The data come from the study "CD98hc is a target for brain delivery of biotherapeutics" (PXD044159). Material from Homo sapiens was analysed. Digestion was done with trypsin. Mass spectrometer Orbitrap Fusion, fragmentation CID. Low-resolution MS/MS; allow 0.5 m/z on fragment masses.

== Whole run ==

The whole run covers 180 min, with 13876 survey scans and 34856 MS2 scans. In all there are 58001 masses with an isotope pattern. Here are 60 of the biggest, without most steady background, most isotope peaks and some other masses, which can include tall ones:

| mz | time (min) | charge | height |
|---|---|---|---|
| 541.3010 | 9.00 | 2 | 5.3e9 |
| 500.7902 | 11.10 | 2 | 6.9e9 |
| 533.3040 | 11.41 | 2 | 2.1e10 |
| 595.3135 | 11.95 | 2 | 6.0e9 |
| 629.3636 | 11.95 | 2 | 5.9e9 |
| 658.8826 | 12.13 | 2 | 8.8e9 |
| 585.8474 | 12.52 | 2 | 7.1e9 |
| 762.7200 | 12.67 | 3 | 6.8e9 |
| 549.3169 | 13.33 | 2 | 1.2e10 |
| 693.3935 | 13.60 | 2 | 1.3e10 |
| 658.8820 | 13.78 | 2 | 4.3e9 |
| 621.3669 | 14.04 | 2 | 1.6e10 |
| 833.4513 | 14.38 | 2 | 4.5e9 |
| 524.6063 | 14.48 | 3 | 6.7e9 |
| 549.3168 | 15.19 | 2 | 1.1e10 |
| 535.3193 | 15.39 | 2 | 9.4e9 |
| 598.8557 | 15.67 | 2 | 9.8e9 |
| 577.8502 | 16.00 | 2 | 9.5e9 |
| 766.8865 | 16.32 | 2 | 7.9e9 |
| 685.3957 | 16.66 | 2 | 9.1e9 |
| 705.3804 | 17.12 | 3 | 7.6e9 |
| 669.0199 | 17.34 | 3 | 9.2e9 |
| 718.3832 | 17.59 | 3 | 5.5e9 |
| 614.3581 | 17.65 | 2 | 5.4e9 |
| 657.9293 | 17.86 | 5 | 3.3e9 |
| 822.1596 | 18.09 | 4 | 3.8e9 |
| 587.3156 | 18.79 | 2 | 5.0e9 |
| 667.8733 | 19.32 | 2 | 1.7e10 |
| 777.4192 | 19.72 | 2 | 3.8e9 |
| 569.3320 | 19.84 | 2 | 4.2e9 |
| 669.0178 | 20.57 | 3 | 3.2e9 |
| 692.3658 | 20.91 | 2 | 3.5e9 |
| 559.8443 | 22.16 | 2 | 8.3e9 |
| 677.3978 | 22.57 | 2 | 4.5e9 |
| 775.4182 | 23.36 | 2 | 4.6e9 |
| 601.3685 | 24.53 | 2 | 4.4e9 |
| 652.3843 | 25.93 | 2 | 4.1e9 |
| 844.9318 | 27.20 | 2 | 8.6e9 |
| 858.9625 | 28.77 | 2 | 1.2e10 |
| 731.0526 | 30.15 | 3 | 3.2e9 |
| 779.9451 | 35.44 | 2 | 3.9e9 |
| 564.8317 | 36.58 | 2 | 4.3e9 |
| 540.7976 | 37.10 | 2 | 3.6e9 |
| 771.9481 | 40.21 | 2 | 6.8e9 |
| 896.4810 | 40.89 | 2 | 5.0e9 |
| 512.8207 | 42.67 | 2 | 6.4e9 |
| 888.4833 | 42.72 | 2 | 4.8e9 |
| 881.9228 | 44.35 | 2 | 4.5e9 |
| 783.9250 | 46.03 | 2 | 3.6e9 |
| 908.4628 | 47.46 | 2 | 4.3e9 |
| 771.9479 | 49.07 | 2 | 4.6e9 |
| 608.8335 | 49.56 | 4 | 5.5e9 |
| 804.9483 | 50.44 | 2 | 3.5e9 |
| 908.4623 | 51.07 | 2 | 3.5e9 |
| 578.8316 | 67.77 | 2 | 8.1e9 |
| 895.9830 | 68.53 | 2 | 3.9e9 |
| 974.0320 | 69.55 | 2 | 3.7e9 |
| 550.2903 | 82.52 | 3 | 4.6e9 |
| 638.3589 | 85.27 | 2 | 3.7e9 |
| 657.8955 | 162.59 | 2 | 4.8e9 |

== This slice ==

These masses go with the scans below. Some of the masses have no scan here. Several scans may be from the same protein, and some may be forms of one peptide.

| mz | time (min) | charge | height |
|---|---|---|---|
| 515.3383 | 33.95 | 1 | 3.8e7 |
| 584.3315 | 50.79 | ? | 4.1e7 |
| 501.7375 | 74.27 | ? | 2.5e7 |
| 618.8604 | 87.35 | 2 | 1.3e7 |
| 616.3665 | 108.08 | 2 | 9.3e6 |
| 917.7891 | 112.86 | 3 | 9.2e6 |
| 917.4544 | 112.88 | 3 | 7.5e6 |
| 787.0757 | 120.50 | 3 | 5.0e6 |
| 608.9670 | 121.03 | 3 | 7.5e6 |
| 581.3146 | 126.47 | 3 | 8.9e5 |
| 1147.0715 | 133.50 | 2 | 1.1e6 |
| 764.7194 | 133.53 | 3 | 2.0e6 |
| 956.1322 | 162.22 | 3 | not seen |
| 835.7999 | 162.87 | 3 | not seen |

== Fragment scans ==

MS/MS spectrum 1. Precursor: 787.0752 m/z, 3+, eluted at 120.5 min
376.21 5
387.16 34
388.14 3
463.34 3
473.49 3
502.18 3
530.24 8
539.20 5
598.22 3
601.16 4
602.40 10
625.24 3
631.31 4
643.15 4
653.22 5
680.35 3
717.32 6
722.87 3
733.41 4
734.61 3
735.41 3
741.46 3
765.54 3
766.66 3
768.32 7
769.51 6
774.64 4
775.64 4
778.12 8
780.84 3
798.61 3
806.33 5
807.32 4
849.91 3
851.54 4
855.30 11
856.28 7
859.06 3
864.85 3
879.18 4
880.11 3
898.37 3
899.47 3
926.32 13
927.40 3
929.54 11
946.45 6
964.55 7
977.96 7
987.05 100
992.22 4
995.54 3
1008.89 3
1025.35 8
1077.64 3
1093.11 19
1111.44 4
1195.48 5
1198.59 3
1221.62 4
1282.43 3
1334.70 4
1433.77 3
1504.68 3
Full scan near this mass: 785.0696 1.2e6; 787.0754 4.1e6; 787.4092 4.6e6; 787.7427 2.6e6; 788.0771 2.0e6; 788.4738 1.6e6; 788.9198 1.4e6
Assignments:
- b17++, 987.05
- y3, 387.16
- b19++, 1093.11
- y8, 926.32
- b16++, 929.54
- y7, 855.30
- b10-H2O++, 602.40
- y9, 1025.35
- y6, 768.32
- y7 M+1, 856.28
- b7-H2O, 946.45
- b12++, 717.32
- b5, 806.33
- y11, 1195.48
- b10, 1221.62
- b11, 1334.70
- y5, 631.31
- y8 M+1, 927.40
- y16++, 859.06
- b12, 1433.77
- y11++, 598.22
- y3 M+1, 388.14
- b8, 1077.64
- y4, 502.18
- y19++, 1008.89
Call: (tmt)-LAQTYGTLSGLVASHEDPN(deam)R, probability 0.98
From: EMILIN-3 (EMILIN3, Q9NT22)

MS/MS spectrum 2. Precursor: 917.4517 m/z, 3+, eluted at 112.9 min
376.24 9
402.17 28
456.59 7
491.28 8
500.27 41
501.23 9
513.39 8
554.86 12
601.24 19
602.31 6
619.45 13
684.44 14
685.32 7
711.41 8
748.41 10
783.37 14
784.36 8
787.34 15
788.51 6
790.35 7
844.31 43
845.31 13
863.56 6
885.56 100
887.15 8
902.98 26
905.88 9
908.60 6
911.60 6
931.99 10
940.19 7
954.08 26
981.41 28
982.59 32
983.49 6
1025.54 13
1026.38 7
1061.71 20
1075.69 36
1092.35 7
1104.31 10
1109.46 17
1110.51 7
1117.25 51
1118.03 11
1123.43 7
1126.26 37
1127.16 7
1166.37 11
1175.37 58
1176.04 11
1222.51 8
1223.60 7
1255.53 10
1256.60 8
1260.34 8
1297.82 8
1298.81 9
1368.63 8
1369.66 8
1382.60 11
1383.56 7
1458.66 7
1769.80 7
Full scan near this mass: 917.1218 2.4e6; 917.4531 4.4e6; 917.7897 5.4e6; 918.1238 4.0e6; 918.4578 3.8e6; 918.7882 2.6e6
Assignments:
- b14++, 885.56
- y21++, 1175.37
- b18-H2O++, 1117.25
- y8, 844.31
- y5, 500.27
- b18++ or y20++, 1126.26
- b17++, 1075.69
- b16++, 982.59
- y9, 981.41
- b2, 402.17
- b15++, 954.08
- y6, 601.24
- y10, 1109.46
- y7, 787.34
- b5, 684.44
- b6, 783.37
- b8, 1025.54
- y8 M+1, 845.31
- y12, 1382.60
- b10, 1255.53
- y13++, 748.41
- y5 M+1, 501.23
- b11, 1368.63
- b21++, 1260.34
- b10 M+1, 1256.60
- y9++, 491.28
- b11 M+1, 1369.66
- b6 M+1, 784.36
- b8++, 513.39
- y11, 1222.51
- y10 M+1, 1110.51
- b14, 1769.80
- b8 M+1, 1026.38
- y12 M+1, 1383.56
- b5 M+1, 685.32
- y7 M+1, 788.51
- y6 M+1, 602.31
- y15++, 863.56
Call: (tmt)-GDPANVEITELC(cam)IQHGWTPGNGR, probability 0.99
From: Nitric oxide synthase 3 (NOS3, P29474)

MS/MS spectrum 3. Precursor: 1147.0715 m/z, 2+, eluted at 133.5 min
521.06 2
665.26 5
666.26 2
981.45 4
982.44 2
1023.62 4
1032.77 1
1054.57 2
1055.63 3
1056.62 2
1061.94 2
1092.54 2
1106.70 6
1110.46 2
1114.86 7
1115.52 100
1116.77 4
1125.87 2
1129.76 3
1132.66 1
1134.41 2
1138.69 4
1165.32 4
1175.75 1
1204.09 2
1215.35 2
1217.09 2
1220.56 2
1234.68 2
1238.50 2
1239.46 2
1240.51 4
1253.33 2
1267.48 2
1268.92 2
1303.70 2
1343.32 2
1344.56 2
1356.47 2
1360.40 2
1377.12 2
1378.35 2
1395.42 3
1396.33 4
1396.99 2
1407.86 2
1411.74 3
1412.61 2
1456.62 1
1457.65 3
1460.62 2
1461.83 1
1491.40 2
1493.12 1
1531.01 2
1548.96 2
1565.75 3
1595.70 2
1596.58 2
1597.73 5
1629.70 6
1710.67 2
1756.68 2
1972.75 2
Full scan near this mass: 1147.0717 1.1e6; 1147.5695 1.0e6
Assignments:
- y12, 1411.74
- y10, 1239.46
- y9-H2O, 1092.54
- y14, 1596.58
- y12 M+1, 1412.61
Call: (tmt)-LLQLGQGDELC(cam)GQ(deam)EEAFR, probability 0.40; (tmt)-LLQ(deam)LGQGDELC(cam)GQEEAFR, probability 0.05; none of these, probability 0.55
The peaks do not settle the modification site.
From: Nitric oxide synthase 3 (NOS3, P29474), if the peptide is right

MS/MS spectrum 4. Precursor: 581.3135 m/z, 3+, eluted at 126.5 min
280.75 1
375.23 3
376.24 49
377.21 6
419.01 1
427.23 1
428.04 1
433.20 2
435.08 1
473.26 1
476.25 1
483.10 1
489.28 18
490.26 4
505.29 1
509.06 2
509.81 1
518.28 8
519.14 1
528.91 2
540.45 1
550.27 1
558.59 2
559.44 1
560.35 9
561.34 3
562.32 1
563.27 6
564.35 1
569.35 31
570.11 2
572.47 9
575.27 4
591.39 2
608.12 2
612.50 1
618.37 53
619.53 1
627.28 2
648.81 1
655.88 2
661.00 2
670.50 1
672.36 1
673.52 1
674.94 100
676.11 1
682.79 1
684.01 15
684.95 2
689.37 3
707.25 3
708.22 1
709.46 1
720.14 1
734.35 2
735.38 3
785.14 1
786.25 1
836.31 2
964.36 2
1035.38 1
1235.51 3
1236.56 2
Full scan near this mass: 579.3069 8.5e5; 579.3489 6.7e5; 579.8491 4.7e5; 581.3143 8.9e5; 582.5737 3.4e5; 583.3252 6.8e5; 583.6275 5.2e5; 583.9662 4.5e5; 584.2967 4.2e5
Assignments:
- b10-H2O++, 674.94
- b9-H2O++, 618.37
- y1, 376.24
- y2, 489.28
- b10++, 684.01
- y3, 560.35
- y1 M+1, 377.21
- precursor-H2O+++, 575.27
- y2 M+1, 490.26
- b9-H2O, 1235.51
- y3 M+1, 561.34
- b9++, 627.28
- b9-H2O M+1, 1236.56
Call: (tmt)-WGSESNYEAIK(tmt), probability 0.99
From: Nuclear pore complex protein Nup133 (NUP133, Q8WUM0)

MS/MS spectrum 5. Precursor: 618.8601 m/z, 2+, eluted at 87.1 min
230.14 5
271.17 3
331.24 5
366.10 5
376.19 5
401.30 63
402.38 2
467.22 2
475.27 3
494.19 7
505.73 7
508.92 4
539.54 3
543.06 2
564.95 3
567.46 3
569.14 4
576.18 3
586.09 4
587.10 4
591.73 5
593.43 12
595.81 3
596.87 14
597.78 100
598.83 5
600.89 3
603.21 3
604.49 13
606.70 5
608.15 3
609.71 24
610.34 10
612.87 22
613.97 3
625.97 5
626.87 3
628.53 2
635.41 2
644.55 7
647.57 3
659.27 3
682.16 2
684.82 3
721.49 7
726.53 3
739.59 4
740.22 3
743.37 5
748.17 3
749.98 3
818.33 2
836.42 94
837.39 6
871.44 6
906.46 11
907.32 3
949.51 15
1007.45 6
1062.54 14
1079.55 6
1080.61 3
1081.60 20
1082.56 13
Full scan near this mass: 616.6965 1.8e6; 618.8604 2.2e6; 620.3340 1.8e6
Assignments:
- b5, 836.42
- y3, 401.30
- precursor-H2O++, 609.71
- b6, 949.51
- b7, 1062.54
- b3, 593.43
- y7, 906.46
- b4, 721.49
- b2, 494.19
- b5 M+1, 837.39
- y6, 743.37
- b1, 331.24
- y2-NH3, 271.17
- y7 M+1, 907.32
- y3 M+1, 402.38
- b5-H2O, 818.33
Call: (tmt)-TYVQDILR, probability 0.99
From: Nitric oxide synthase 3 (NOS3, P29474)

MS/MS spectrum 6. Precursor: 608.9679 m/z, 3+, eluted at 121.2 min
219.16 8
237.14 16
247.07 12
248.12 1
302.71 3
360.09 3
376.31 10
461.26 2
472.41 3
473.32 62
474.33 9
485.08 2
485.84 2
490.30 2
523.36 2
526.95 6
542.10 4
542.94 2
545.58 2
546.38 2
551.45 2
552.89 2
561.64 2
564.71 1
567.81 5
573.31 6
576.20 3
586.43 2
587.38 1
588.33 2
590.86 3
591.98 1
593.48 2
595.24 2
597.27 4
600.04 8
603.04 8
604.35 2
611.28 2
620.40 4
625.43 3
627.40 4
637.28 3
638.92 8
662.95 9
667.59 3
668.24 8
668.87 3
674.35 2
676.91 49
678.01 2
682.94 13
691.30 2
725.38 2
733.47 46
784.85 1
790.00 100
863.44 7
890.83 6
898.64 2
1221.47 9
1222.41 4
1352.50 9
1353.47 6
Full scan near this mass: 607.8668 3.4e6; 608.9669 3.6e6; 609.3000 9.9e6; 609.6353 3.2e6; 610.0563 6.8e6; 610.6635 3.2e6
Assignments:
- y11++, 790.00
- y2, 473.32
- b11++, 676.91
- y10++, 733.47
- y2++, 237.14
- y9++, 682.94
- b2, 247.07
- y1, 376.31
- b10, 1221.47
- y2 M+1, 474.33
- b11, 1352.50
- a2, 219.16
- y12++, 863.44
- b11 M+1, 1353.47
- y7++, 567.81
- b10 M+1, 1222.41
- y3++, 302.71
- y8++, 625.43
- b3, 360.09
- b5, 576.20
- b10++, 611.28
- b12++, 725.38
- b6, 691.30
- b4, 461.26
- y3, 604.35
Call: VFITDDFHDMMPK(tmt), probability 0.99
From: Endoplasmin (HSP90B1, P14625)

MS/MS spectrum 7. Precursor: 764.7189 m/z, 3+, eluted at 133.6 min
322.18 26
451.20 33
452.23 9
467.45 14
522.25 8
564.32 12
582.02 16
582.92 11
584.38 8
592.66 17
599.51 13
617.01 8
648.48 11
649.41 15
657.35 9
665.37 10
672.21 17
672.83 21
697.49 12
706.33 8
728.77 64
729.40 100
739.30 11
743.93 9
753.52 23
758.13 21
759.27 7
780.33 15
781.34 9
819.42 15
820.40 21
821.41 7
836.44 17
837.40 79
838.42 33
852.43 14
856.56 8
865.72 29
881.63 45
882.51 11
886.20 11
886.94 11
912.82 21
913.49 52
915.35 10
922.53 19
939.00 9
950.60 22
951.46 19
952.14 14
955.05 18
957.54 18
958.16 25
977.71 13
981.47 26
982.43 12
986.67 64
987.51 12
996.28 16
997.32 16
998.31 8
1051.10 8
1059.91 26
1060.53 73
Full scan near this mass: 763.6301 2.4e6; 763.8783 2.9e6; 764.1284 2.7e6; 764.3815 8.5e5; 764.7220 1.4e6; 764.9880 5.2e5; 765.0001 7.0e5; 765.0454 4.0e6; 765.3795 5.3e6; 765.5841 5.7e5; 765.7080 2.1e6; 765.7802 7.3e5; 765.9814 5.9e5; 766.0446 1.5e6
Assignments:
- b11++, 728.77
- y2, 322.18
- b15++, 950.60
- b7-NH3, 922.53
- y7, 836.44
- b9++, 592.66
- y8, 996.28
- b4, 697.49
- b14++, 886.20
- y4, 522.25
- b3, 584.38
Call: (tmt)-LLQLGQGDELC(cam)GQEEAFR, probability 0.90
From: Nitric oxide synthase 3 (NOS3, P29474)

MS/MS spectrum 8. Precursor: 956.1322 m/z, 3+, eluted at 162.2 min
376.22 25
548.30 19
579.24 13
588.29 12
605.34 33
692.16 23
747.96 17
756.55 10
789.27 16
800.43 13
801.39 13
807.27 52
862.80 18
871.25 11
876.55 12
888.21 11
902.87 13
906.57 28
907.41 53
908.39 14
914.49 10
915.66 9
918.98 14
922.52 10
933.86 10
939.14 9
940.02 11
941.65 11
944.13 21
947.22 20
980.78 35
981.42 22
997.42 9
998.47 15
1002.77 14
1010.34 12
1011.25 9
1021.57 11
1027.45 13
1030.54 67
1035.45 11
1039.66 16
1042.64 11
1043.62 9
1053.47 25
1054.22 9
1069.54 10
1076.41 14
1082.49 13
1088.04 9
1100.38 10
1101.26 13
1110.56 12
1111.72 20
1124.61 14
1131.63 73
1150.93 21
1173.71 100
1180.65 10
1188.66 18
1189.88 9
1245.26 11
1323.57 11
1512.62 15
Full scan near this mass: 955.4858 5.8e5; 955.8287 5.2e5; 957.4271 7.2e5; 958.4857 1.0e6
Assignments:
- b18++, 1131.63
- b16++, 1030.54
- b14++, 907.41
- y6, 807.27
- b15++, 980.78
- y4, 605.34
- y7, 906.57
- y8, 1053.47
- y1, 376.22
- y5, 692.16
- y3, 548.30
- b20++, 1188.66
- b11-H2O++, 747.96
- y6-H2O, 789.27
- b11, 1512.62
- y9, 1124.61
- b2, 579.24
- b5, 876.55
- y4-NH3, 588.29
- y8-H2O, 1035.45
- b16-H2O++, 1021.57
- b17++, 1088.04
Call: (tmt)-YWPSLAGEDTYTEAFVDSGGDK(tmt), probability 0.99
From: Nuclear pore complex protein Nup133 (NUP133, Q8WUM0)

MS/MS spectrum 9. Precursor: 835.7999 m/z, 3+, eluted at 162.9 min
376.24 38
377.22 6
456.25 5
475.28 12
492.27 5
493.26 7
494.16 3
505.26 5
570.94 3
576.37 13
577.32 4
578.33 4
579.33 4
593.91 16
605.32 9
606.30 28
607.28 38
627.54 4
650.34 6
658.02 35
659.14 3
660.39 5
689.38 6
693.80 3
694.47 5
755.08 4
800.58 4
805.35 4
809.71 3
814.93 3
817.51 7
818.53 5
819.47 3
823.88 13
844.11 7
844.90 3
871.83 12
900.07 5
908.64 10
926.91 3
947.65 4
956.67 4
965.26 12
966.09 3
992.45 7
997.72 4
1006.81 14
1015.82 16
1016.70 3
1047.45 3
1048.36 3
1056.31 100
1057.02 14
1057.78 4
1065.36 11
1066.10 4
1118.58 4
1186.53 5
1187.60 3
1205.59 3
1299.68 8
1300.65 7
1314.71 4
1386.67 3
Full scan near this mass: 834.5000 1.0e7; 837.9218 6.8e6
Assignments:
- b18-H2O++, 1056.31
- y1, 376.24
- b9++, 593.91
- b17++, 1015.82
- y3, 576.37
- b16++, 965.26
- y2, 475.28
- b18++, 1065.36
- b15++, 908.64
- b10, 1299.68
- y4, 689.38
- y1 M+1, 377.22
- b10++, 650.34
- b9, 1186.53
- b2, 456.25
- y6, 947.65
- y3 M+1, 577.32
- y8, 1118.58
- b11, 1386.67
- y9, 1205.59
- b11++, 693.80
Call: (tmt)-LISLTDENALSGNEELTVK(tmt) selected as M+1, probability 0.90
From: Endoplasmin (HSP90B1, P14625)

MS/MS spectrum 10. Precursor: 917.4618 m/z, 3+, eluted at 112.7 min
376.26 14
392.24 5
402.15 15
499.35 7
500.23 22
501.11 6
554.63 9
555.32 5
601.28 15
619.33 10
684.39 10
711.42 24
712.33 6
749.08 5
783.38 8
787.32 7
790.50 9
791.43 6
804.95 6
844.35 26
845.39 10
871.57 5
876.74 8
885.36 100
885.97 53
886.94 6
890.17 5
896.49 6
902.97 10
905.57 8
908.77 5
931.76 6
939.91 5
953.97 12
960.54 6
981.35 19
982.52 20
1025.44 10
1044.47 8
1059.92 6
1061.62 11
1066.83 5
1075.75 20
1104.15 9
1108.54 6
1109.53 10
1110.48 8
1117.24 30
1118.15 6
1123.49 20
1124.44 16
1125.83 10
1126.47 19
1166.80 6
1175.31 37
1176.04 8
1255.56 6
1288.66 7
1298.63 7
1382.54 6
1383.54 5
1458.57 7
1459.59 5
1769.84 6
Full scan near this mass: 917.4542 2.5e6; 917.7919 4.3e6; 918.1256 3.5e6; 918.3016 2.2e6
Same precursor as scan 2 and at about the same time. The peaks in common include that scan's y5, y6, y7, y8, y9, y10, y12 and y21++.
Assignments:
- b14++, 885.36
- y21++, 1175.31
- b18-H2O++, 1117.24
- y8, 844.35
- y5, 500.23
- b16++, 982.52
- b17++, 1075.75
- b9 or y20++, 1126.47
- y9, 981.35
- y6, 601.28
- b2, 402.15
- b15++, 953.97
- y10, 1109.53
- y8 M+1, 845.39
- b8, 1025.44
- b18++, 1125.83
- b5, 684.39
- b6, 783.38
- y10 M+1, 1110.48
- y7, 787.32
- b22++, 1288.66
- y5 M+1, 501.11
- y12, 1382.54
- b14, 1769.84
- b10, 1255.56
- b9-H2O, 1108.54
- y12 M+1, 1383.54
- y10++, 555.32
Call: (tmt)-GDPANVEITELC(cam)IQHGWTPGNGR, probability 0.90
From: Nitric oxide synthase 3 (NOS3, P29474)

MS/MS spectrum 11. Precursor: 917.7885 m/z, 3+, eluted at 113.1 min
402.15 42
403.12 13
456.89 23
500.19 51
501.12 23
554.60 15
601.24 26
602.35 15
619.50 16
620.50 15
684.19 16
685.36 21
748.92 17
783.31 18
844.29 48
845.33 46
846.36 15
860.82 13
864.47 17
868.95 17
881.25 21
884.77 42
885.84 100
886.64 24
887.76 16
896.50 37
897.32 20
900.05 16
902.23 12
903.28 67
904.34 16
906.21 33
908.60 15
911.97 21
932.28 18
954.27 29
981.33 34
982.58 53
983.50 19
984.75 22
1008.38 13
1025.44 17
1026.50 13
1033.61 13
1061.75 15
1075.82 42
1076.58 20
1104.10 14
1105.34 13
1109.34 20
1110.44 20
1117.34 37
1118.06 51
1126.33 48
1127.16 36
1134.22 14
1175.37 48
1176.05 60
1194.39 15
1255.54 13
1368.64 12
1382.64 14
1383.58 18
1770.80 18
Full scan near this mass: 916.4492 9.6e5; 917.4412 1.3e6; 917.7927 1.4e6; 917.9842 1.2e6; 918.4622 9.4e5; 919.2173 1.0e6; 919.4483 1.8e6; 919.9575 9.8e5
Compared with scan 10, this peptide measures about 0.98 Da heavier. The peaks in common include scan 10's b10, b14++, b15++, b17++, y5, y6, y8 and y9.
Assignments:
- b14++, 885.84
- y21++, 1176.05
- y5, 500.19
- y8, 844.29
- b2, 402.15
- b17++, 1075.82
- y9, 981.33
- b15++, 954.27
- y6, 601.24
- y5 M+1, 501.12
- y17++, 984.75
- b11++, 685.36
- y10, 1110.44
- b6, 783.31
- y12, 1383.58
- b14, 1770.80
- b8, 1025.44
- y13++, 748.92
- b5, 684.19
- b8 M+1, 1026.50
- b8-NH3, 1008.38
- b10, 1255.54
- y4, 403.12
- b11, 1368.64
Call: (tmt)-GDPANVEITELC(cam)IQ(deam)HGWTPGNGR, probability 0.60; (tmt)-GDPANVEITELC(cam)IQHGWTPGNGR selected as M+1, probability 0.35
The extra dalton could be deamidation or an isotope peak.
From: Nitric oxide synthase 3 (NOS3, P29474)

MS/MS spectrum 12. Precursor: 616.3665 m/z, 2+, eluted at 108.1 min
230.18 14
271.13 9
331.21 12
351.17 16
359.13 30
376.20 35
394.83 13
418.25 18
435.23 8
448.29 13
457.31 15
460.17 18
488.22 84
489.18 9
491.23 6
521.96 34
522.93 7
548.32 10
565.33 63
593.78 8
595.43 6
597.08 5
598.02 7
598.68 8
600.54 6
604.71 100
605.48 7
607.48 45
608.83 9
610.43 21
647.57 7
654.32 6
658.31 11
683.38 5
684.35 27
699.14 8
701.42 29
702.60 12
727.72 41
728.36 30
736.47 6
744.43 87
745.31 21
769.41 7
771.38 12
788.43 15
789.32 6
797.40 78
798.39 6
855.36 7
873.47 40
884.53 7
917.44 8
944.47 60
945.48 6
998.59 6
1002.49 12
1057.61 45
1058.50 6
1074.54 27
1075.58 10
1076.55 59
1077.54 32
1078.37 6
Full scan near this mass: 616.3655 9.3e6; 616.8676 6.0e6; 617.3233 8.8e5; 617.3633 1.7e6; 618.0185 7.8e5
Assignments:
- y6, 744.43
- b2, 488.22
- b5, 797.40
- b6, 944.47
- b7, 1057.61
- precursor-H2O++, 607.48
- y7, 873.47
- b1, 359.13
- b4, 684.35
- y6 M+1, 745.31
- y3-NH3, 418.25
- a2, 460.17
- a1, 331.21
- y4, 548.32
- y2-NH3, 271.13
- b2 M+1, 489.18
- y3, 435.23
- a5, 769.41
- b5 M+1, 798.39
- b7 M+1, 1058.50
- b6 M+1, 945.48
Call: (tmt)-EEPVLFLR, probability 0.99
From: Paladin (PALD1, Q9ULE6)

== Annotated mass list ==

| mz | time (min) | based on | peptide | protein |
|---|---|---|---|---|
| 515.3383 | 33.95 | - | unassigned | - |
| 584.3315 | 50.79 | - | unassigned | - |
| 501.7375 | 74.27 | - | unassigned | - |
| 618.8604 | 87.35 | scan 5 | (tmt)-TYVQDILR | NOS3 |
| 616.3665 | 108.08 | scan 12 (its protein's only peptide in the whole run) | (tmt)-EEPVLFLR | PALD1 (rests on one peptide) |
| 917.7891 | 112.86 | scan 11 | (tmt)-GDPANVEITELC(cam)IQ(deam)HGWTPGNGR (uncertain) | NOS3 |
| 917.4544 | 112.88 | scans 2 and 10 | (tmt)-GDPANVEITELC(cam)IQHGWTPGNGR | NOS3 |
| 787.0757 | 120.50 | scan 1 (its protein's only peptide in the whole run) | (tmt)-LAQTYGTLSGLVASHEDPN(deam)R | EMILIN3 (rests on one peptide) |
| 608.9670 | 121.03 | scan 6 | VFITDDFHDMMPK(tmt) | HSP90B1 |
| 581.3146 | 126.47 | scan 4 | (tmt)-WGSESNYEAIK(tmt) | NUP133 |
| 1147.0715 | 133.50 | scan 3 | (tmt)-LLQLGQGDELC(cam)GQ(deam)EEAFR (only a guess) | NOS3, if the peptide is right |
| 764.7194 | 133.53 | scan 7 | (tmt)-LLQLGQGDELC(cam)GQEEAFR | NOS3 |
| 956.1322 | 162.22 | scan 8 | (tmt)-YWPSLAGEDTYTEAFVDSGGDK(tmt) | NUP133 |
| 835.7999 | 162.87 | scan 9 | (tmt)-LISLTDENALSGNEELTVK(tmt) selected as M+1 | HSP90B1 |

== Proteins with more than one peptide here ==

- Scans 2, 5, 7, 10 and 11: 3 peptides of Nitric oxide synthase 3 (NOS3, P29474). These scans cover residues 263-285, 679-696 and 1086-1093 of its 1203 residues. Scan 3 may belong here too.
- Scans 4 and 8: 2 peptides of Nuclear pore complex protein Nup133 (NUP133, Q8WUM0). These scans cover residues 186-207 and 325-335 of its 1156 residues.
- Scans 6 and 9: 2 peptides of Endoplasmin (HSP90B1, P14625). These scans cover residues 117-135 and 416-428 of its 803 residues.